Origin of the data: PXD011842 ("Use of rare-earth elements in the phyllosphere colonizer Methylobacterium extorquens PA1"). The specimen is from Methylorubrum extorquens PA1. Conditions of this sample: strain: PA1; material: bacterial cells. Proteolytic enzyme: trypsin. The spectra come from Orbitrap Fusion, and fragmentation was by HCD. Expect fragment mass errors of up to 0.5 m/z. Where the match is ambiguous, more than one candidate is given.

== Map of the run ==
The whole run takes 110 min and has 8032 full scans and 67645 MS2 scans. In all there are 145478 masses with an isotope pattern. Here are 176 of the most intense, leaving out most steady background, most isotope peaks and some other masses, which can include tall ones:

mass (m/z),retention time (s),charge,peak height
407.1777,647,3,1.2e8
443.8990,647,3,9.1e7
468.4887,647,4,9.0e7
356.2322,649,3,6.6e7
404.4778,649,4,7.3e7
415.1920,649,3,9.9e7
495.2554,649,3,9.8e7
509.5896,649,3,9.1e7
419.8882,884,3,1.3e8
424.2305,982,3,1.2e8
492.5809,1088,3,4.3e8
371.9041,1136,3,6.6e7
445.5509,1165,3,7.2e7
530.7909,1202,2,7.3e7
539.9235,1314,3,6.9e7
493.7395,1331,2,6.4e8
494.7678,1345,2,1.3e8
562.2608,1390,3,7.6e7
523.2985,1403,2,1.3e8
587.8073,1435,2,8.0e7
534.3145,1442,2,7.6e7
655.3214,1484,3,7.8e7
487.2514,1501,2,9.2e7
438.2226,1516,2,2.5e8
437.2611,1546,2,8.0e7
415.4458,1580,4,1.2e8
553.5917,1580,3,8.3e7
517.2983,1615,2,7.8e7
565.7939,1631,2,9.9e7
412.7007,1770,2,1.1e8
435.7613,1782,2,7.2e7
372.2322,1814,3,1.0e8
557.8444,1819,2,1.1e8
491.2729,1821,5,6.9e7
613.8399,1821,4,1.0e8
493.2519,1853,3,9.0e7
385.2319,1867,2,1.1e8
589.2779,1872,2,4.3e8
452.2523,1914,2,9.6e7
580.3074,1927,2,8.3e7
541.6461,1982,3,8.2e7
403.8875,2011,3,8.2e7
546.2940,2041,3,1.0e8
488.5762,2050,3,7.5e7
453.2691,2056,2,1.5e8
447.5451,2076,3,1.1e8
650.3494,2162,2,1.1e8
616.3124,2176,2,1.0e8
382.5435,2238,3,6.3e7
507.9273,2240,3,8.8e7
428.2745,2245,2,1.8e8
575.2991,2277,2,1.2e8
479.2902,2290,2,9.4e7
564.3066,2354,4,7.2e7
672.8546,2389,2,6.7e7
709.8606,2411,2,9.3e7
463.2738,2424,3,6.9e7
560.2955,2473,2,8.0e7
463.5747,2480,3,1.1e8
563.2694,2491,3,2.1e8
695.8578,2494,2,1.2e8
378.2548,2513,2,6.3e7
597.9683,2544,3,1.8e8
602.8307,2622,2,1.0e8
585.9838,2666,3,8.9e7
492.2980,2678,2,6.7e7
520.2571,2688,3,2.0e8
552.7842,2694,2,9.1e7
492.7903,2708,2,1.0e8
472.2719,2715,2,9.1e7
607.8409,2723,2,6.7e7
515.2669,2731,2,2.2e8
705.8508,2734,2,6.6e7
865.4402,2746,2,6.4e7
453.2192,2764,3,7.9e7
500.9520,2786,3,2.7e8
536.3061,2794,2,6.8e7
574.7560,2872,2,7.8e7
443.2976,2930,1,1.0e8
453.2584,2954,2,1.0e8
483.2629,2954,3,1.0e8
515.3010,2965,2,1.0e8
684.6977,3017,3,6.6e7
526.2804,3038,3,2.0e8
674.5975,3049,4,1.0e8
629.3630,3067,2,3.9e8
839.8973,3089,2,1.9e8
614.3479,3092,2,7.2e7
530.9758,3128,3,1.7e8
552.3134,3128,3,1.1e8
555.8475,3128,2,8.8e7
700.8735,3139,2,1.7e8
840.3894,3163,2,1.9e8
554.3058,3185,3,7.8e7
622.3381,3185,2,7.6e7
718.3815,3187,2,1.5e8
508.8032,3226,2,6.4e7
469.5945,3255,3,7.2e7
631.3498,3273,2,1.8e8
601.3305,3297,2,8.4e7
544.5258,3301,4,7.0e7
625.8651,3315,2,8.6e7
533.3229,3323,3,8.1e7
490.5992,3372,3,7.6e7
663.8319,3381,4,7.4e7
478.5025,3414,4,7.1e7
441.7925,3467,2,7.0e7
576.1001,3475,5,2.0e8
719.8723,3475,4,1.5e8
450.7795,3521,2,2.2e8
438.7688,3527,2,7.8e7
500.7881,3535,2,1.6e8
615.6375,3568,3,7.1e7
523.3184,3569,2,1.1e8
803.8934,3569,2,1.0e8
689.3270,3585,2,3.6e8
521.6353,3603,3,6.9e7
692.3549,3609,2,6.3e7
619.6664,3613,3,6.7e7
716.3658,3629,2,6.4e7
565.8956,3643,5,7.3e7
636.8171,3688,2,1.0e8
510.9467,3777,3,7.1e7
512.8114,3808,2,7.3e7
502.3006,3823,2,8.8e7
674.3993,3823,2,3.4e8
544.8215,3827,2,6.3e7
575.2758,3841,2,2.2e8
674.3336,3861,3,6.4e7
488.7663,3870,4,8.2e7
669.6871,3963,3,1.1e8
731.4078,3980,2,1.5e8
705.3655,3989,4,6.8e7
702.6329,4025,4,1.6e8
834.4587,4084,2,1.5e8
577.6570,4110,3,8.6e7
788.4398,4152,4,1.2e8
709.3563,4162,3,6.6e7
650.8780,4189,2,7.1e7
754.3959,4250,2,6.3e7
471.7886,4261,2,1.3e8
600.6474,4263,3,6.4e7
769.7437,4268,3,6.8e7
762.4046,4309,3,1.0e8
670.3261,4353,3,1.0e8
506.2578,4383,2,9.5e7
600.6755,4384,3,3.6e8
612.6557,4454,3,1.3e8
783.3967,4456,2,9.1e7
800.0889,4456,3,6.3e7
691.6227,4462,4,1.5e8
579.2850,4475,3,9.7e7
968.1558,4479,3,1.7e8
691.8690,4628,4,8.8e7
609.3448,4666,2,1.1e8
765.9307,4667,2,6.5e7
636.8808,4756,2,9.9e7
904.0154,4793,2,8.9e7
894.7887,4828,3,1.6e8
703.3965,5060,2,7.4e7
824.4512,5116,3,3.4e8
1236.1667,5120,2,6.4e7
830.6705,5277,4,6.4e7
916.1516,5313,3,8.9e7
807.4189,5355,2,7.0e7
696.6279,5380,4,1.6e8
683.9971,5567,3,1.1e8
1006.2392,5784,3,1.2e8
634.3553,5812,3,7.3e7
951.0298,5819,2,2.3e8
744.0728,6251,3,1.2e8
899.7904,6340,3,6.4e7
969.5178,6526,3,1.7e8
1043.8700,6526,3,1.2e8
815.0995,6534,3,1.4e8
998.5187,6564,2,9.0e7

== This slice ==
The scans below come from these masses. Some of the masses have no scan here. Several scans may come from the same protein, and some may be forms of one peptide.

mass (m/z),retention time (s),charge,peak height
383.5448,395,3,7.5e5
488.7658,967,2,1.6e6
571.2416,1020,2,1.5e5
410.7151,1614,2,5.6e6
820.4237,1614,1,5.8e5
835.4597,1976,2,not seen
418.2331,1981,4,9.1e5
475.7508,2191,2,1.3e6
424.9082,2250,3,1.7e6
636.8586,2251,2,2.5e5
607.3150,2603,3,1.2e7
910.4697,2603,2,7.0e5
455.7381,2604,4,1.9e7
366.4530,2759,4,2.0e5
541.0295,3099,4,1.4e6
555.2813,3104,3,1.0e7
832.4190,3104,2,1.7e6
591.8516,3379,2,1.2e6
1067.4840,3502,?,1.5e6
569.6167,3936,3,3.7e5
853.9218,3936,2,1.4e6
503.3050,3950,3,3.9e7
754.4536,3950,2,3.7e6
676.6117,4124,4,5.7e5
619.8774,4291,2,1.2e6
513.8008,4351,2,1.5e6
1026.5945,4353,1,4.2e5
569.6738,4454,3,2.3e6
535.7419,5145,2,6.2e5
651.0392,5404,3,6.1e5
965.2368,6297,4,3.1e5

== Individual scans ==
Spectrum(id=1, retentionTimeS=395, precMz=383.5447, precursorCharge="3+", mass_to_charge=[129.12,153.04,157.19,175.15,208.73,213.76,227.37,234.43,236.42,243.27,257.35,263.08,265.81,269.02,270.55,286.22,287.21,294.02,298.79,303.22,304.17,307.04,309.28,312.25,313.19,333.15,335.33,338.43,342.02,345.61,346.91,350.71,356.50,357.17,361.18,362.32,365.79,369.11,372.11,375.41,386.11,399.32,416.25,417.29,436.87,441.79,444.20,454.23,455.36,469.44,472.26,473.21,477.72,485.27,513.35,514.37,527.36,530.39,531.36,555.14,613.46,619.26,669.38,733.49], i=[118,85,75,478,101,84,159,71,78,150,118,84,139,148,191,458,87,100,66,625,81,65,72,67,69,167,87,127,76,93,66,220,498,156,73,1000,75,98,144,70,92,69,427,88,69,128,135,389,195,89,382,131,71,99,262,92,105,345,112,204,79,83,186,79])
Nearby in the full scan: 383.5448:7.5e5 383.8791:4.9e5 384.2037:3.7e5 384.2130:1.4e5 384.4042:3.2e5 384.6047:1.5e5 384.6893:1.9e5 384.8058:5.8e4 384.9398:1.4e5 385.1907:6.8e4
Proposed peptides:
1. REVSM(ox)NIKR [99%]
Assignments: 129.12 a1 | 157.19 y1-H2O | 175.15 y1 | 208.73 y3^2 | 265.81 y4^2 | 286.22 b2 | 303.22 y2 | 357.17 a3 | 399.32 y3-NH3 | 416.25 y3 | 417.29 y3+i | 454.23 b4-H2O | 472.26 b4 | 473.21 b4+i | 513.35 y4-NH3 | 514.37 y4-NH3+i | 530.39 y4 | 531.36 y4+i | 619.26 b5 | 733.49 b6

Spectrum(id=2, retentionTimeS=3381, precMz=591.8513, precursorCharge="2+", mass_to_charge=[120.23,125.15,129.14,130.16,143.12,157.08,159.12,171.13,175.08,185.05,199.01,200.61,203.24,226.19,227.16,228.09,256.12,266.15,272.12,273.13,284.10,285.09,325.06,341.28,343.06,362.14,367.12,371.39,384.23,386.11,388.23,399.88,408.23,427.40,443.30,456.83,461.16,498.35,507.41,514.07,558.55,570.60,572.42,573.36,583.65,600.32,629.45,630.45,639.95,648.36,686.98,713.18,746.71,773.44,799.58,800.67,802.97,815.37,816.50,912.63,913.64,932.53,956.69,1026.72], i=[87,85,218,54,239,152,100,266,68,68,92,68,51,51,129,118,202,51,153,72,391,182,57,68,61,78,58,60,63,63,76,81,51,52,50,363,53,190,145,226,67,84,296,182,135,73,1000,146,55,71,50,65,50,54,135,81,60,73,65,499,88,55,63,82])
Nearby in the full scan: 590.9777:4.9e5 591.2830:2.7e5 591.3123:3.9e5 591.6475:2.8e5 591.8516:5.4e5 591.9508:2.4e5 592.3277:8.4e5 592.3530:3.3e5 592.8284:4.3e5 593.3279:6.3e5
Proposed peptides:
1. (carb)-IAGVNIPTAKR [85%]
Assignments: 129.14 a1 | 157.08 b1 | 175.08 y1 | 384.23 b4 | 498.35 b5 | 514.07 y10^2 | 572.42 y5 | 799.58 y7 | 800.67 y7+i | 1026.72 y10

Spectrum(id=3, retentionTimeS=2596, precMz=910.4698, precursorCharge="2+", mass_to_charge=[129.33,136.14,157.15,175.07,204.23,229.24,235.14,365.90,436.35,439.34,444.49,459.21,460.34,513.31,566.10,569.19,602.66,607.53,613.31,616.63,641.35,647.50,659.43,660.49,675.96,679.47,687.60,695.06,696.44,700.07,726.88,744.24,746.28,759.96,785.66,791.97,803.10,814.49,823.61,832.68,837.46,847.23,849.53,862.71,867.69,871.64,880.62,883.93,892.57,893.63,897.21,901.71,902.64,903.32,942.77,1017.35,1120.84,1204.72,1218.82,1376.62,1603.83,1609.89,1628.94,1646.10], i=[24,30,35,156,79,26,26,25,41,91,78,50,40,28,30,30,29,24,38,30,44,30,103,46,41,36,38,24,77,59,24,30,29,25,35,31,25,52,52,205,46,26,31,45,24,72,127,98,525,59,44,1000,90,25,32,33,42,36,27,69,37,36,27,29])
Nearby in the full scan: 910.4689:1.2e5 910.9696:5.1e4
Proposed peptides:
1. EAIDRDYIVEGDLRR [80%]
Assignments: 136.14 Y immonium | 157.15 y1-H2O | 175.07 y1 | 444.49 y3 | 696.44 y11^2 | 901.71 precursor-H2O^2 | 1204.72 b10 | 1376.62 b12

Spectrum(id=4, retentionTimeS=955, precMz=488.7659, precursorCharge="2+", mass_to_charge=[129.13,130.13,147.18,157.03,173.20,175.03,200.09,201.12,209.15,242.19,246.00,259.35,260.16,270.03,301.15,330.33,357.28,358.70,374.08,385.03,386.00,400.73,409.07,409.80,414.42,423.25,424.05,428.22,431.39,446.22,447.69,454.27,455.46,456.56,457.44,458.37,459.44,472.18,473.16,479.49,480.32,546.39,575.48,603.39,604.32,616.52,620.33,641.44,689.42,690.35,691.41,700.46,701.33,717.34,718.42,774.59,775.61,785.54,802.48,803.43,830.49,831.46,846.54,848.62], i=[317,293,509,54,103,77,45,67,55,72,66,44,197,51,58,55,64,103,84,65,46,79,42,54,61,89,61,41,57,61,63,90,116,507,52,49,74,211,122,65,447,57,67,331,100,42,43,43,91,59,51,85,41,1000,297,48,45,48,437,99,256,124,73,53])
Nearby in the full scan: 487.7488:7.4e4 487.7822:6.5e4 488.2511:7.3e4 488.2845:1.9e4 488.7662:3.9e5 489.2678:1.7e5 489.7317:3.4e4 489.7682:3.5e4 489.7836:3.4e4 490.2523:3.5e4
Proposed peptides:
1. REVSMNIK [99%]
Assignments: 129.13 a1 | 147.18 y1 | 242.19 y2-H2O | 260.16 y2 | 374.08 y3 | 454.27 b4-H2O | 472.18 b4 | 603.39 b5 | 604.32 b5+i | 689.42 a6 | 700.46 b6-NH3 | 701.33 b6-NH3+i | 717.34 b6 | 718.42 b6+i | 830.49 b7 | 831.46 b7+i

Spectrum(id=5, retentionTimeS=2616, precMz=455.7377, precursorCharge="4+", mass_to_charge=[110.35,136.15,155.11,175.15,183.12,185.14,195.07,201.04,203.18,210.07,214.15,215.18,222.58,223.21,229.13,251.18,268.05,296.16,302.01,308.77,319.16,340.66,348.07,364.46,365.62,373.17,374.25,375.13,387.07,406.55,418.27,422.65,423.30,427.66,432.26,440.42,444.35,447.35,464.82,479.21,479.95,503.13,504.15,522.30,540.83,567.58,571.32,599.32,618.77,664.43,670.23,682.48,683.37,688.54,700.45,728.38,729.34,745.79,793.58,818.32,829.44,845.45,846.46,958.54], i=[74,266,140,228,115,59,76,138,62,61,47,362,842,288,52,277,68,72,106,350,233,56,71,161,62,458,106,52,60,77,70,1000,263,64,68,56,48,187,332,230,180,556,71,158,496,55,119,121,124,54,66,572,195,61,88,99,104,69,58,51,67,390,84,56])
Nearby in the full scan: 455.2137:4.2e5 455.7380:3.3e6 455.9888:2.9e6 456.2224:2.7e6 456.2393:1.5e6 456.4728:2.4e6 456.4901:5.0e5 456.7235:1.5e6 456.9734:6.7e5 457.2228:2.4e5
Proposed peptides:
1. EAIDRDYIVEGDLRR [99%]
Assignments: 136.15 Y immonium | 175.15 y1 | 183.12 b2-H2O | 201.04 b2 | 215.18 b4^2 | 222.58 y3^2 | 296.16 b3-H2O | 308.77 y5^2 | 373.17 y6^2 | 422.65 y7^2 | 432.26 b7^2 | 444.35 y3 | 464.82 y11^3 | 479.21 y8^2 | 503.13 y12^3 | 540.83 y13^3 | 599.32 y5-NH3 | 618.77 y10^2 | 700.45 b6 | 728.38 y6-NH3 | 958.54 b8-H2O

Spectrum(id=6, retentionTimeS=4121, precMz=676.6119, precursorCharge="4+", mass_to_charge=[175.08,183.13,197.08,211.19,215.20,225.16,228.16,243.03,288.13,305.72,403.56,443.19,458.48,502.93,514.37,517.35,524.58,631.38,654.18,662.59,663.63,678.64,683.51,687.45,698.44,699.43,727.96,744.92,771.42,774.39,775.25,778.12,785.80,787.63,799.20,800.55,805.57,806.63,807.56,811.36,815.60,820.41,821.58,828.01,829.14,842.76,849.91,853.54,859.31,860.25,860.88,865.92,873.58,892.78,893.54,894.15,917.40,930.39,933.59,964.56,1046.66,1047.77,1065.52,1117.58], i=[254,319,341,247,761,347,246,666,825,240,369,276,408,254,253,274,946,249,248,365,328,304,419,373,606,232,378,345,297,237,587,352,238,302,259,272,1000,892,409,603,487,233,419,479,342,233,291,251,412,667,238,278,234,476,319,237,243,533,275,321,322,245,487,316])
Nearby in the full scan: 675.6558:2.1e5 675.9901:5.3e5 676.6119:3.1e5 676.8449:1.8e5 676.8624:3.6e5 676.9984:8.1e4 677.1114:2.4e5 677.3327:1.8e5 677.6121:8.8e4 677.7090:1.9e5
Proposed peptides:
1. LEEAC(cam)RETGSPTLNVLQPVHALLR [99%]
Assignments: 175.08 y1 | 215.20 a2 | 243.03 b2 | 288.13 y2 | 443.19 b4 | 458.48 y12^3 | 524.58 y14^3 | 744.92 b20^3 | 785.80 y14^2 | 805.57 y7 | 820.41 b15-H2O^2 or y15-H2O^2 | 933.59 y8 | 1046.66 y9 | 1047.77 y9+i

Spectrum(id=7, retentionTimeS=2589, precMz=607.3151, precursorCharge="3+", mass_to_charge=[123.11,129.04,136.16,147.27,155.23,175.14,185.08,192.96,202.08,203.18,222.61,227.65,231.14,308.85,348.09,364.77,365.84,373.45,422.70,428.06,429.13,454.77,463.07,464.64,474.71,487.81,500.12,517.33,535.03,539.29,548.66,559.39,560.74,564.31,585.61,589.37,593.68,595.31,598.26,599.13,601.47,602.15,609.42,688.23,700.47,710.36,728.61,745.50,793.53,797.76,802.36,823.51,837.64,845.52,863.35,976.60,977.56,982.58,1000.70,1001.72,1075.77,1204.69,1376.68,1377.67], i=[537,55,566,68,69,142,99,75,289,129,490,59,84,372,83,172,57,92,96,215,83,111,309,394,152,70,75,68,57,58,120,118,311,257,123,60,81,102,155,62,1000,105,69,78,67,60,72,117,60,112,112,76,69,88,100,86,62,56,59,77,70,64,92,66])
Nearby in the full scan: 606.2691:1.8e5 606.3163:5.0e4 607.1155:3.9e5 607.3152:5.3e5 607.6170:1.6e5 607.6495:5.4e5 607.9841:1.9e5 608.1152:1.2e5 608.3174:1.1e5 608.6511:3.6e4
Same neutral mass as scan 5, at another charge and at about the same time. Shared peaks include scan 5's b6, y1, y3^2, y5^2, y6^2, y7^2 and y11^3.
Proposed peptides:
1. EAIDRDYIVEGDLRR [99%]
Assignments: 136.16 Y immonium | 175.14 y1 | 222.61 y3^2 | 308.85 y5^2 | 373.45 y6^2 | 422.70 y7^2 | 464.64 y11^3 | 559.39 y4 | 560.74 y9^2 | 585.61 b5 | 598.26 y5-H2O | 599.13 y5-H2O+i | 601.47 precursor-H2O^3 | 609.42 y10-H2O^2 | 700.47 b6 | 745.50 y6 or b13^2 | 823.51 b14^2 | 863.35 b7 | 976.60 b8 | 977.56 b8+i | 1075.77 b9 | 1204.69 b10 | 1376.68 b12 | 1377.67 b12+i

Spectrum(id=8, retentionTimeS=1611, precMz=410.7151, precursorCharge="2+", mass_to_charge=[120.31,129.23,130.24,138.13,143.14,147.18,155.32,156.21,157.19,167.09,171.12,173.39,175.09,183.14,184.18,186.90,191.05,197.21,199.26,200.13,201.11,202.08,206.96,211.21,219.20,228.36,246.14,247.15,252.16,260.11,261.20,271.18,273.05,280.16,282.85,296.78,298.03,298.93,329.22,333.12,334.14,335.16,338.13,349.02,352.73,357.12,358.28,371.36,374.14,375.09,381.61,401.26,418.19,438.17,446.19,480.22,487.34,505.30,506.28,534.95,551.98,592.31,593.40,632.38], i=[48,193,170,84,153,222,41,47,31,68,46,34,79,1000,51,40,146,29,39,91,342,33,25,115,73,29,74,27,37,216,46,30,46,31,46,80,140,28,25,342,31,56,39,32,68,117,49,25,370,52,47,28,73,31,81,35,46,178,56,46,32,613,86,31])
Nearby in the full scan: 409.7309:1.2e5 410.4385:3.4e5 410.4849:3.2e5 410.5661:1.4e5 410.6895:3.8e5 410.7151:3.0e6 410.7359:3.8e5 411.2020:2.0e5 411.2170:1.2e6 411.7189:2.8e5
Relative to scan 4, the neutral mass is about 156.10 Da lighter. Recurring here: that scan's y1, y2 and y3.
Proposed peptides:
1. EVSMNIK [99%]
Assignments: 129.23 y1-H2O | 147.18 y1 | 201.11 a2 | 211.21 b2-H2O | 260.11 y2 | 296.78 y5^2 | 298.03 b3-H2O | 357.12 y3-NH3 | 374.14 y3 | 375.09 y3+i | 505.30 y4 | 506.28 y4+i | 592.31 y5 | 593.40 y5+i

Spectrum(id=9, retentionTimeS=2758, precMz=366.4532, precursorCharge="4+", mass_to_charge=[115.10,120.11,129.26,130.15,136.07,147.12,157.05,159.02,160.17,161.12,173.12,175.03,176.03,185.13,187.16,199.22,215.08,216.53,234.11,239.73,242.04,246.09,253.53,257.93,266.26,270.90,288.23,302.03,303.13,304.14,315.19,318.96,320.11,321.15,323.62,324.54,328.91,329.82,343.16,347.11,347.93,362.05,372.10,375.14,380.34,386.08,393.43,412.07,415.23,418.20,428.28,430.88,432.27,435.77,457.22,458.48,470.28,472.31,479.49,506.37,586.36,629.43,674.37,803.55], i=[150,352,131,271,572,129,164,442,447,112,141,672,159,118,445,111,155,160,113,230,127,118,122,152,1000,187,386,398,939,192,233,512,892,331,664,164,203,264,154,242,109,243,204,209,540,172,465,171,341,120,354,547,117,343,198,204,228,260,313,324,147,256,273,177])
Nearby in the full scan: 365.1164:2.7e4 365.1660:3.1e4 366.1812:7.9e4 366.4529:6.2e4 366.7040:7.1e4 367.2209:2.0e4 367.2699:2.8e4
Proposed peptides:
1. YRWPTIDVTRR [99%]
Assignments: 136.07 Y immonium | 159.02 W immonium | 175.03 y1 | 253.53 b3^2 | 266.26 y4^2 | 302.03 b4^2 or b2-H2O | 320.11 b2 | 323.62 y5^2 | 362.05 precursor-H2O^4 | 380.34 y6^2 | 430.88 y7^2 | 432.27 y3 | 479.49 y8^2 | 506.37 b3

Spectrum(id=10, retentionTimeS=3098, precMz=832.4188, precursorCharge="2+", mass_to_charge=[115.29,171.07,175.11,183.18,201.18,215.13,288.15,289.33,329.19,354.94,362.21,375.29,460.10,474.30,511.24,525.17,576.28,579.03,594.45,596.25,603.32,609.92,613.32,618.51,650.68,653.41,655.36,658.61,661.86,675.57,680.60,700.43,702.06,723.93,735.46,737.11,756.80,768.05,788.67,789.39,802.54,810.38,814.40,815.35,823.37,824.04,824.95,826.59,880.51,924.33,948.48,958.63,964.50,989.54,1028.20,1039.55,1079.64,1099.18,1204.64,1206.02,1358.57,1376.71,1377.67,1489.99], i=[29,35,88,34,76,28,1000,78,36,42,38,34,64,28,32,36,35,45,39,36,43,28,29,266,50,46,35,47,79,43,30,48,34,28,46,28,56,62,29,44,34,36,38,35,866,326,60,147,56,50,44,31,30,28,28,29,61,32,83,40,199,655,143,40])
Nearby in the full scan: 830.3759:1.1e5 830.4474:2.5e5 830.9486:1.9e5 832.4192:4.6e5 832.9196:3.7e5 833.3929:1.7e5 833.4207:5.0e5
Against scan 5, this peptide measures about 156.10 Da lighter. The peaks in common include that scan's b2, b6 and y1. Shifted by that mass: scan 5's y3 to 288.15 (y2 here).
Proposed peptides:
1. EAIDRDYIVEGDLR [99%]
Assignments: 175.11 y1 | 183.18 b2-H2O | 201.18 b2 | 288.15 y2 | 618.51 y10^2 | 700.43 b6 | 768.05 y13^2 | 823.37 precursor-H2O^2 | 958.63 b8-H2O | 964.50 y8 | 1079.64 y9 | 1204.64 b10 | 1358.57 b12-H2O | 1376.71 b12 | 1377.67 b12+i

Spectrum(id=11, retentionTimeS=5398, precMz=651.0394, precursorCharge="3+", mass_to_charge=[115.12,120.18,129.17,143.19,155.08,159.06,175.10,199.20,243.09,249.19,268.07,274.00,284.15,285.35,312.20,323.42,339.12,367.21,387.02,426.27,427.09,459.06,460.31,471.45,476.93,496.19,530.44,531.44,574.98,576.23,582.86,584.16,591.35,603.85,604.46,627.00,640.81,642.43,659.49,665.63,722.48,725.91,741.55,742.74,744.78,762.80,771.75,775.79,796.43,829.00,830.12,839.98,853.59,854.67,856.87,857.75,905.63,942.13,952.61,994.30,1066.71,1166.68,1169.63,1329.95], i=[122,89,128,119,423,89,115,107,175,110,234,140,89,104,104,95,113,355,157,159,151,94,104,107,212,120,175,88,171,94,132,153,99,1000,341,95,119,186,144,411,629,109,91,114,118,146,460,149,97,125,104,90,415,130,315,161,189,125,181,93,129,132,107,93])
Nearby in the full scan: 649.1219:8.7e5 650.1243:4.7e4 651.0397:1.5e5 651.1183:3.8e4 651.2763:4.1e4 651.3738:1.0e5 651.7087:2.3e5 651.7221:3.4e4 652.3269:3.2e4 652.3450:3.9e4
Proposed peptides:
1. AAPGLVLYTLVGHELIER [99%]
Assignments: 115.12 a2 | 143.19 b2 | 175.10 y1 | 476.93 y8^2 | 530.44 y4 | 584.16 y10^2 | 603.85 y16^3 | 642.43 y5-NH3 | 659.49 y5 | 665.63 y11^2 | 771.75 y13^2 | 796.43 y6 | 853.59 y7 | 854.67 y7+i | 856.87 y15^2 | 952.61 y8 | 1166.68 y10 | 1329.95 y11

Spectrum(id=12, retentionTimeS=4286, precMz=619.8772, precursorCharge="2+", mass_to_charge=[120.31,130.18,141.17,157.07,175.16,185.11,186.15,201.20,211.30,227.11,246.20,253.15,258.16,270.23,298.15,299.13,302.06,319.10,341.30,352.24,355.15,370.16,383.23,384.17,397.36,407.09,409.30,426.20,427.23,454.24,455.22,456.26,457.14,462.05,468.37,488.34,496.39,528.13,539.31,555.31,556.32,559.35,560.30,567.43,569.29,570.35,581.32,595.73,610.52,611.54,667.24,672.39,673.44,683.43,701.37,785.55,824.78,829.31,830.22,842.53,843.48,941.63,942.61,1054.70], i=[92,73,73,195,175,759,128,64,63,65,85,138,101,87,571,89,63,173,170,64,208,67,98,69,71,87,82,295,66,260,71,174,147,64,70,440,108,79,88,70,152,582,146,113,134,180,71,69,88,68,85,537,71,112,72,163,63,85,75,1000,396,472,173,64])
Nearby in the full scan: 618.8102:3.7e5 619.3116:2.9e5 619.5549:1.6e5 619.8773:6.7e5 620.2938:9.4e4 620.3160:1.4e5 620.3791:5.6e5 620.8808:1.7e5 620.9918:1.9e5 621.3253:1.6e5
Proposed peptides:
1. ALIVGLIASPER [99%]
Assignments: 157.07 a2 or y1-H2O | 175.16 y1 | 185.11 b2 | 270.23 a3 | 298.15 b3 | 383.23 y3-H2O | 397.36 b4 | 426.20 a5 | 454.24 b5 | 455.22 b5+i | 488.34 y4 | 528.13 y10^2 | 559.35 y5 | 560.30 y5+i | 567.43 b6 | 672.39 y6 | 673.44 y6+i | 785.55 y7 | 842.53 y8 | 843.48 y8+i | 941.63 y9 | 942.61 y9+i | 1054.70 y10

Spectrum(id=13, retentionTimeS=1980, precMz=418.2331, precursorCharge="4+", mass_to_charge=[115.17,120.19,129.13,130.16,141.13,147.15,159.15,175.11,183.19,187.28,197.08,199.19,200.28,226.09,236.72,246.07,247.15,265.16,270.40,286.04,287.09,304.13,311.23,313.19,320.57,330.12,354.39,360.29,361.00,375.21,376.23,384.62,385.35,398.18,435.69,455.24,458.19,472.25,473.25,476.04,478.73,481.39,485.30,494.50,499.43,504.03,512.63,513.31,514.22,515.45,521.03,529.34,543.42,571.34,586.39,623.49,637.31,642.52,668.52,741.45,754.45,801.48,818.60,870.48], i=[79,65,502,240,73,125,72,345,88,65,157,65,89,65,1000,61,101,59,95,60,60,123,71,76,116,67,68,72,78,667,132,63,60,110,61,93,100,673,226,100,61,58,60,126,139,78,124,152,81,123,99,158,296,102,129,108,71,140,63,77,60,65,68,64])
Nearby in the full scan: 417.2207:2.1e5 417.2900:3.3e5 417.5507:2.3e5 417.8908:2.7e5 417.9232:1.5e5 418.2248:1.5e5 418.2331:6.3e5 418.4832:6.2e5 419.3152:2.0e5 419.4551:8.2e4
Proposed peptides:
1. KAEEITEKVGIPAER [99%]
Assignments: 175.11 y1 | 183.19 b2-NH3 | 200.28 b2 | 236.72 y4^2 | 304.13 y2 | 311.23 b3-H2O | 375.21 y3 | 376.23 y3+i | 455.24 y4-NH3 | 458.19 b4 | 472.25 y4 | 473.25 y4+i | 543.42 b10^2 | 571.34 b5 | 741.45 y7 | 801.48 b7

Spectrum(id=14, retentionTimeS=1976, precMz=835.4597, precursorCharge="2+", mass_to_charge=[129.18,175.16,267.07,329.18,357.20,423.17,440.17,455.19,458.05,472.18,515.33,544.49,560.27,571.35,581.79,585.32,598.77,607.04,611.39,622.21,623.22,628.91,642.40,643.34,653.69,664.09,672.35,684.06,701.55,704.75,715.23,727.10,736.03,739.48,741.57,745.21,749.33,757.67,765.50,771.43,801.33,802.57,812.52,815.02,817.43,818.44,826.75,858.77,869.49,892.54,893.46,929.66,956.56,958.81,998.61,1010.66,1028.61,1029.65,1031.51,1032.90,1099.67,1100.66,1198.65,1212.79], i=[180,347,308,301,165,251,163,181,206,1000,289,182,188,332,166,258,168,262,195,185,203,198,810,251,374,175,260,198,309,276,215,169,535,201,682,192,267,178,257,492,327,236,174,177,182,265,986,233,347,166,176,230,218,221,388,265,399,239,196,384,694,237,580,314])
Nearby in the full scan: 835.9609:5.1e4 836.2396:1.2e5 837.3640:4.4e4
Same neutral mass as scan 13, at another charge and at about the same time. Recurring here: scan 13's b5, b7, y1, y4 and y7.
Proposed peptides:
1. KAEEITEKVGIPAER [99%]
Assignments: 175.16 y1 | 329.18 b3 | 357.20 y3-H2O | 440.17 b4-H2O | 455.19 y4-NH3 | 472.18 y4 | 571.35 b5 | 585.32 y5 | 607.04 y11^2 | 642.40 y6 | 643.34 y6+i | 672.35 b6 | 684.06 b13^2 | 736.03 y13^2 | 741.57 y7 | 771.43 y14^2 | 801.33 b7 | 826.75 precursor-H2O^2 | 869.49 y8 | 929.66 b8 | 998.61 y9 | 1010.66 b9-H2O | 1028.61 b9 | 1029.65 b9+i | 1099.67 y10 | 1100.66 y10+i | 1198.65 b11 | 1212.79 y11

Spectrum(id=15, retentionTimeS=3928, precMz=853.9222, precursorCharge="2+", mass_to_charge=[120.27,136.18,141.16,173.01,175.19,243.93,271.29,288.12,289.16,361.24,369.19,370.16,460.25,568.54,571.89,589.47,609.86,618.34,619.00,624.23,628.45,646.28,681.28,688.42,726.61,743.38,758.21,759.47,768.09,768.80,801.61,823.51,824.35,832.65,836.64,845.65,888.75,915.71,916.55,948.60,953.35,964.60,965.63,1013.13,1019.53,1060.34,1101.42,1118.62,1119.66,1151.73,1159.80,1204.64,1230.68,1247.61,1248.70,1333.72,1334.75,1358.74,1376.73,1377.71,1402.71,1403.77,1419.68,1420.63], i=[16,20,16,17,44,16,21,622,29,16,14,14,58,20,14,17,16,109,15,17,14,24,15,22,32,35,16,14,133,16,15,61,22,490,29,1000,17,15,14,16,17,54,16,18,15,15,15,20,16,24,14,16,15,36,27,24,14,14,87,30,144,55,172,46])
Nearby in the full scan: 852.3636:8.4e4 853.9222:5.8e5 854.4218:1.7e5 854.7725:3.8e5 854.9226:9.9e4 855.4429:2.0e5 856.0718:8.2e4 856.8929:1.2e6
Against scan 10, this peptide measures about 43.01 Da heavier. The peaks in common include scan 10's y1, y2, y8, y10^2 and y13^2. Shifted by that mass: that scan's b6 to 743.38, b10 to 1247.61, b12 to 1419.68.
Proposed peptides:
1. (carb)-EAIDRDYIVEGDLR [85%]
Assignments: 175.19 y1 | 271.29 y2-NH3 | 288.12 y2 | 460.25 y4 | 618.34 y10^2 | 688.42 y6 | 743.38 b6 | 768.09 y13^2 | 964.60 y8 | 965.63 y8+i | 1019.53 b8 | 1118.62 b9 | 1119.66 b9+i | 1247.61 b10 | 1248.70 b10+i | 1333.72 y11-NH3 | 1334.75 y11-NH3+i | 1402.71 b12-NH3 | 1403.77 b12-NH3+i | 1419.68 b12 | 1420.63 b12+i

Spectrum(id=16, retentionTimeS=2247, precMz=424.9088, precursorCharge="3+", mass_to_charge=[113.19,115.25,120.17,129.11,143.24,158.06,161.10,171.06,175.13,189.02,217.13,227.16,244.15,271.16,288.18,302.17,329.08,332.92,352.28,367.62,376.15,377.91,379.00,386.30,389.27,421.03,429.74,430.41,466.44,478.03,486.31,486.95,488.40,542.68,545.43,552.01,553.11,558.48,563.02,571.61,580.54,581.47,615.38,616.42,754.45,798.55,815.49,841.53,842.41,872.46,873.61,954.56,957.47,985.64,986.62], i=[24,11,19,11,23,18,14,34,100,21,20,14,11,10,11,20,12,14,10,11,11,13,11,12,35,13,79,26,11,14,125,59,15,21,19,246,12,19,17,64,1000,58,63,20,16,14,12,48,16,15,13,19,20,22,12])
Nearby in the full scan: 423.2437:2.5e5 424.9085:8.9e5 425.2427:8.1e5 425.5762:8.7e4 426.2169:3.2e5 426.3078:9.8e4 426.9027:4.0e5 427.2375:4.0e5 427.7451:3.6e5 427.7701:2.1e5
Proposed peptides:
1. IGMLSRPETIR [99%]
Assignments: 143.24 a2 | 171.06 b2 | 175.13 y1 | 389.27 y3 | 429.74 y7^2 | 486.31 y8^2 | 552.01 y9^2 | 580.54 y10^2 | 615.38 y5 | 616.42 y5+i | 841.53 y7-NH3 | 842.41 y7-NH3+i | 985.64 b9 | 986.62 b9+i

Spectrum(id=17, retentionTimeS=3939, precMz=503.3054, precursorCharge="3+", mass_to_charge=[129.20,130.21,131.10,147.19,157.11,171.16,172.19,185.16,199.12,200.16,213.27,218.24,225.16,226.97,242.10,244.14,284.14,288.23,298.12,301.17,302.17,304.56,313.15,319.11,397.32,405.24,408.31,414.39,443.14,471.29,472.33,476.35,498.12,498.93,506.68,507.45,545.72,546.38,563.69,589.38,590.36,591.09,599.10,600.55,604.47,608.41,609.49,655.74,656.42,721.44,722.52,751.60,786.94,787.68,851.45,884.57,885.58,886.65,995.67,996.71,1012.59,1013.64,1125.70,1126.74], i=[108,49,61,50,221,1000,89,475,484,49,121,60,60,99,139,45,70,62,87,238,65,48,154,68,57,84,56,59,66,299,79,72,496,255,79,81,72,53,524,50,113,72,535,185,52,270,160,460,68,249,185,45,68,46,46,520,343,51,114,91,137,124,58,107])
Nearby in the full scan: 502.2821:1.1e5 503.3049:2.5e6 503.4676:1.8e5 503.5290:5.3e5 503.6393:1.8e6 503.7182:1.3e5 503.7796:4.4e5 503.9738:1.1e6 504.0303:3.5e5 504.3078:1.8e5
Proposed peptides:
1. VVIALQYIHGIGPK [99%]
Assignments: 129.20 y1-H2O | 147.19 y1 | 171.16 a2 | 199.12 b2 | 244.14 y2 | 301.17 y3 | 397.32 y4-NH3 | 414.39 y4 | 471.29 y5 | 472.33 y5+i | 563.69 y10^2 | 599.10 y11^2 | 604.47 b11^2 | 608.41 y6 | 655.74 y12^2 | 721.44 y7 | 884.57 y8 | 885.58 y8+i | 1012.59 y9 | 1125.70 y10

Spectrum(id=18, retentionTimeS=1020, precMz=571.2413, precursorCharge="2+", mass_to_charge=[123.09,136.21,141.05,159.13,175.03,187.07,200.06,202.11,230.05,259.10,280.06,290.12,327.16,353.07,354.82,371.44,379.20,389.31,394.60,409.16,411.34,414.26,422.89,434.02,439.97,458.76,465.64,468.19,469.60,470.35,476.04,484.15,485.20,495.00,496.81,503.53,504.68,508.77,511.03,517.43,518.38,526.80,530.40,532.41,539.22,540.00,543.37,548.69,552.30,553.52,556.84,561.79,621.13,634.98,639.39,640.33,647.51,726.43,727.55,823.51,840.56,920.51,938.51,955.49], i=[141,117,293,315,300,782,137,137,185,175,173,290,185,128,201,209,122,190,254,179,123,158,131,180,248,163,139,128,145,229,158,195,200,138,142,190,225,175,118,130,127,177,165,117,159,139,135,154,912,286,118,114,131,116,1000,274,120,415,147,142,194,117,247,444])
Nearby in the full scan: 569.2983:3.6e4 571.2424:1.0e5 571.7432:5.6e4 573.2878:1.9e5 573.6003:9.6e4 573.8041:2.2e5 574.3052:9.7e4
Proposed peptides:
1. ADDNSSYVDR [99%]
Assignments: 136.21 Y immonium | 159.13 a2 | 175.03 y1 | 187.07 b2 | 290.12 y2 | 389.31 y3 | 485.20 b5-H2O | 552.30 y4 | 639.39 y5 | 640.33 y5+i | 726.43 y6 | 727.55 y6+i | 840.56 y7 | 955.49 y8

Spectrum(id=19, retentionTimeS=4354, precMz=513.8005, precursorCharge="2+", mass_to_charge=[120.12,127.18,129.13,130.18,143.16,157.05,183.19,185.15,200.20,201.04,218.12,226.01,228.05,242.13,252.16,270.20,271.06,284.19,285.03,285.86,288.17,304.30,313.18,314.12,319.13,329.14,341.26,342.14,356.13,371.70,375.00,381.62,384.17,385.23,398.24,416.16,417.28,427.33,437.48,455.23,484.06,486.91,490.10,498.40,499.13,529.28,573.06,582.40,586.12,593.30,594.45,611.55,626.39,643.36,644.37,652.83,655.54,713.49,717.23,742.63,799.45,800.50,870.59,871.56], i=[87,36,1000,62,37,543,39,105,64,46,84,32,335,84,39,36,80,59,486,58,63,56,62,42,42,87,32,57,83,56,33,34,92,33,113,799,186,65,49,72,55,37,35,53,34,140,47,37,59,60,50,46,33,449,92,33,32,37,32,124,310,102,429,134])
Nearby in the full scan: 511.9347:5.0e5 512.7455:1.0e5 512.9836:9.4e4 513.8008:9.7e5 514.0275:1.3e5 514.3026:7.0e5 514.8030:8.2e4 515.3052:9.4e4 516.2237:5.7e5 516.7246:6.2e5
Relative to scan 2, the neutral mass is about 156.10 Da lighter. Shared peaks include scan 2's b1 and b4. Moved by the same mass: that scan's y5 to 416.16 (y4 here), y7 to 643.36 (y6 here), y10 to 870.59 (y9 here).
Proposed peptides:
1. (carb)-IAGVNIPTAK [90%]
Assignments: 129.13 a1 | 157.05 b1 | 218.12 y2 | 228.05 b2 | 285.03 b3 | 319.13 y3 | 356.13 a4 | 371.70 y7^2 | 384.17 b4 | 385.23 b4+i | 398.24 y4-H2O | 416.16 y4 | 417.28 y4+i | 529.28 y5 | 593.30 b6-H2O | 626.39 y6-NH3 | 643.36 y6 | 644.37 y6+i | 799.45 y8 | 800.50 y8+i | 870.59 y9 | 871.56 y9+i

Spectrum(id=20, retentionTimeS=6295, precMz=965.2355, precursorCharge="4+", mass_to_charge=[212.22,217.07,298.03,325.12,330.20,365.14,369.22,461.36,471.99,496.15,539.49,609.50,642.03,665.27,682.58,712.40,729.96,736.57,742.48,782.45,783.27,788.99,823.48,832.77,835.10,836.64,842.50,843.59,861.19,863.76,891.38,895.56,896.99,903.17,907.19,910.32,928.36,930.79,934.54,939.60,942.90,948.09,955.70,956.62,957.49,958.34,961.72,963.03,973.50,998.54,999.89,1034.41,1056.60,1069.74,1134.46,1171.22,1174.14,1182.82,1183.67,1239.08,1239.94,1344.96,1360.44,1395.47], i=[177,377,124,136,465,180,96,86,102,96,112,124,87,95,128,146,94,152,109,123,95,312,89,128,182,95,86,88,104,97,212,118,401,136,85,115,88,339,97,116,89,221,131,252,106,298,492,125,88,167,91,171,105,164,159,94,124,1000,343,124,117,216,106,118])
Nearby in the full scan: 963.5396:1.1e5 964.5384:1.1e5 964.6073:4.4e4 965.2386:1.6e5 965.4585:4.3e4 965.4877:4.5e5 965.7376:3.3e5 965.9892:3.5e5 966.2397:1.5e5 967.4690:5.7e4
Proposed peptides:
1. SELMPLATIITPNLPEAATLLDEGEAGHENEAVAQGR [99%]
Assignments: 217.07 b2 | 330.20 b3 | 461.36 b4 | 712.40 y7-H2O | 742.48 b7 | 788.99 y23^3 | 835.10 y16^2 | 843.59 b8 | 896.99 y26^3 | 930.79 y27^3 | 948.09 y18^2 | 956.62 b9 | 957.49 b9+i | 973.50 y9 | 998.54 y19^2 | 1034.41 y20^2 | 1069.74 b10 or y21^2 | 1134.46 y22^2 | 1182.82 y23^2 | 1239.08 y24^2 | 1344.96 y26^2 | 1395.47 y27^2

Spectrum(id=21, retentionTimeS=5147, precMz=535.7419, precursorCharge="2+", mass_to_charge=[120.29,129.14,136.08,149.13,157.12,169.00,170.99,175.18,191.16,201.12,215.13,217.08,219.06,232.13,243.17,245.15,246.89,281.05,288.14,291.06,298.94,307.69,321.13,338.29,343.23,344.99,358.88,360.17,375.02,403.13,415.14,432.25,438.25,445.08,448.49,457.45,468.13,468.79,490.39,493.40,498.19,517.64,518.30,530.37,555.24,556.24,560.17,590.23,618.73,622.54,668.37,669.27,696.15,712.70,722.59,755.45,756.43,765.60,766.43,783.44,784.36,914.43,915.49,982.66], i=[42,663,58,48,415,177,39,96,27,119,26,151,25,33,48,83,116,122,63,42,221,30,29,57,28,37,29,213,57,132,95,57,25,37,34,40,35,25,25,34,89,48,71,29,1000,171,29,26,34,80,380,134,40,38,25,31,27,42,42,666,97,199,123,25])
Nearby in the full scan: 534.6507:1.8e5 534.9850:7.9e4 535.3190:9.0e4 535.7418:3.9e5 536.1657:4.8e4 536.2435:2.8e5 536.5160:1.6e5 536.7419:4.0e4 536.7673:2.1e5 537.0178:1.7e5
Proposed peptides:
1. (carb)-LMDLGC(cam)YR [90%]
Assignments: 129.14 a1 | 136.08 Y immonium | 157.12 b1 | 175.18 y1 | 288.14 b2 | 321.13 y2-NH3 | 338.29 y2 | 403.13 b3 | 498.19 y3 | 555.24 y4 | 556.24 y4+i | 668.37 y5 | 669.27 y5+i | 766.43 y6-NH3 | 783.44 y6 | 784.36 y6+i | 914.43 y7 | 915.49 y7+i

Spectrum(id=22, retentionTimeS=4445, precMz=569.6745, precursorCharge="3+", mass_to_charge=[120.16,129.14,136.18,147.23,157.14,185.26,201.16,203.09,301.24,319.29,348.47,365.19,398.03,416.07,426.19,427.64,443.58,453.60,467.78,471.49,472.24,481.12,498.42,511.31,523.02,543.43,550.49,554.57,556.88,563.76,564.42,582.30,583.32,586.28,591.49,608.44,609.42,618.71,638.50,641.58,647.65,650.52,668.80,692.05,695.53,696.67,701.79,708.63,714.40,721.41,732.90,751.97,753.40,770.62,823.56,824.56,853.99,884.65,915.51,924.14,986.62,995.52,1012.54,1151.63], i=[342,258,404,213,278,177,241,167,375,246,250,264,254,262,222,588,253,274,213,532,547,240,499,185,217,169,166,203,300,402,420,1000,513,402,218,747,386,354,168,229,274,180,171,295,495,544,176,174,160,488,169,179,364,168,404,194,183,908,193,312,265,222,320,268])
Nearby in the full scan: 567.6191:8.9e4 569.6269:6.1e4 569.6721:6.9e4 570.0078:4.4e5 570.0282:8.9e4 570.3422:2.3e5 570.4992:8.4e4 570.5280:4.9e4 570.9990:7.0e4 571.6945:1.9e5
Relative to scan 17, this peptide measures about 199.11 Da heavier. Recurring here: that scan's y1, y3, y5, y6, y7, y8 and y9.
Proposed peptides:
1. (carb)-RVVIALQYIHGIGPK [50%]
Assignments: 129.14 y1-H2O | 136.18 Y immonium | 147.23 y1 | 301.24 y3 | 348.47 b6^2 | 471.49 y5 | 511.31 b4 | 550.49 b9^2 | 582.30 b5 | 583.32 b5+i | 608.44 y6 | 609.42 y6+i | 618.71 b10^2 | 638.50 b11-H2O^2 | 647.65 b11^2 | 695.53 b6 | 721.41 y7 | 732.90 b13^2 | 823.56 b7 | 824.56 b7+i | 884.65 y8 | 986.62 b8 | 1012.54 y9

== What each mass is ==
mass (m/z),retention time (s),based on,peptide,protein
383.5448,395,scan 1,REVSM(ox)NIKR,rpsM
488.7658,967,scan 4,REVSMNIK,rpsM
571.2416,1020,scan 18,ADDNSSYVDR,"Putative pyruvate, phosphate dikinase regulatory protein (A0A1S1P4X5)"
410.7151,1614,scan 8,EVSMNIK,rpsM
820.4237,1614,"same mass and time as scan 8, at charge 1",EVSMNIK,rpsM
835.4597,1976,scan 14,KAEEITEKVGIPAER,rpsM
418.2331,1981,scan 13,KAEEITEKVGIPAER,rpsM
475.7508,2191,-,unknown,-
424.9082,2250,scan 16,IGMLSRPETIR,thiD
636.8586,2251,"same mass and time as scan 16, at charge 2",IGMLSRPETIR,thiD
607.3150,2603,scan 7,EAIDRDYIVEGDLRR,rpsM
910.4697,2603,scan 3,EAIDRDYIVEGDLRR (uncertain),"rpsM, if the peptide is right"
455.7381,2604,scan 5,EAIDRDYIVEGDLRR,rpsM
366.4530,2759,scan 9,YRWPTIDVTRR,"Putative pyruvate, phosphate dikinase regulatory protein (A0A1S1P4X5)"
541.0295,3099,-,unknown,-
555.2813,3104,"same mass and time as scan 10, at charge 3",EAIDRDYIVEGDLR,rpsM
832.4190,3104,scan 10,EAIDRDYIVEGDLR,rpsM
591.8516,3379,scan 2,(carb)-IAGVNIPTAKR,rpsM
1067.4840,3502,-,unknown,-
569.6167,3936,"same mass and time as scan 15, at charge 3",(carb)-EAIDRDYIVEGDLR,rpsM
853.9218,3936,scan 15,(carb)-EAIDRDYIVEGDLR,rpsM
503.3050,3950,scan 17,VVIALQYIHGIGPK,rpsM
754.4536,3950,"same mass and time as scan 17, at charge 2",VVIALQYIHGIGPK,rpsM
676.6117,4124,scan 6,LEEAC(cam)RETGSPTLNVLQPVHALLR,"Putative pyruvate, phosphate dikinase regulatory protein (A0A1S1P4X5)"
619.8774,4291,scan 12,ALIVGLIASPER,"Putative pyruvate, phosphate dikinase regulatory protein (A0A1S1P4X5)"
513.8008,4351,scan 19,(carb)-IAGVNIPTAK,rpsM
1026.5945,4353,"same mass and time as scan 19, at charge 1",(carb)-IAGVNIPTAK,rpsM
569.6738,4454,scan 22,(carb)-RVVIALQYIHGIGPK (uncertain),"rpsM, if the peptide is right"
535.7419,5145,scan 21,(carb)-LMDLGC(cam)YR,rpsM
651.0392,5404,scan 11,AAPGLVLYTLVGHELIER,"Putative pyruvate, phosphate dikinase regulatory protein (A0A1S1P4X5)"
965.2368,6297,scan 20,SELMPLATIITPNLPEAATLLDEGEAGHENEAVAQGR,thiD

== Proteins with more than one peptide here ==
- Scans 1, 2, 4, 5, 7, 8, 10, 13, 14, 15, 17, 19 and 21: 10 peptides of Small ribosomal subunit protein uS13 (rpsM, A9W4R8, Methylorubrum extorquens). These scans cover residues 4-43 and 58-88 of its 122 residues. Scans 3 and 22 may belong here too.
- Scans 6, 9, 11, 12 and 18: 5 peptides of Putative pyruvate, phosphate dikinase regulatory protein (BK022_14095, A0A1S1P4X5, Methylorubrum extorquens). These scans cover residues 58-99, 192-203, 217-226 and 243-253 of its 276 residues.
- Scans 16 and 20: 2 peptides of hydroxymethylpyrimidine kinase (thiD, A0A2N9AJC6, Methylorubrum extorquens). These scans cover residues 77-87 and 127-163 of its 268 residues.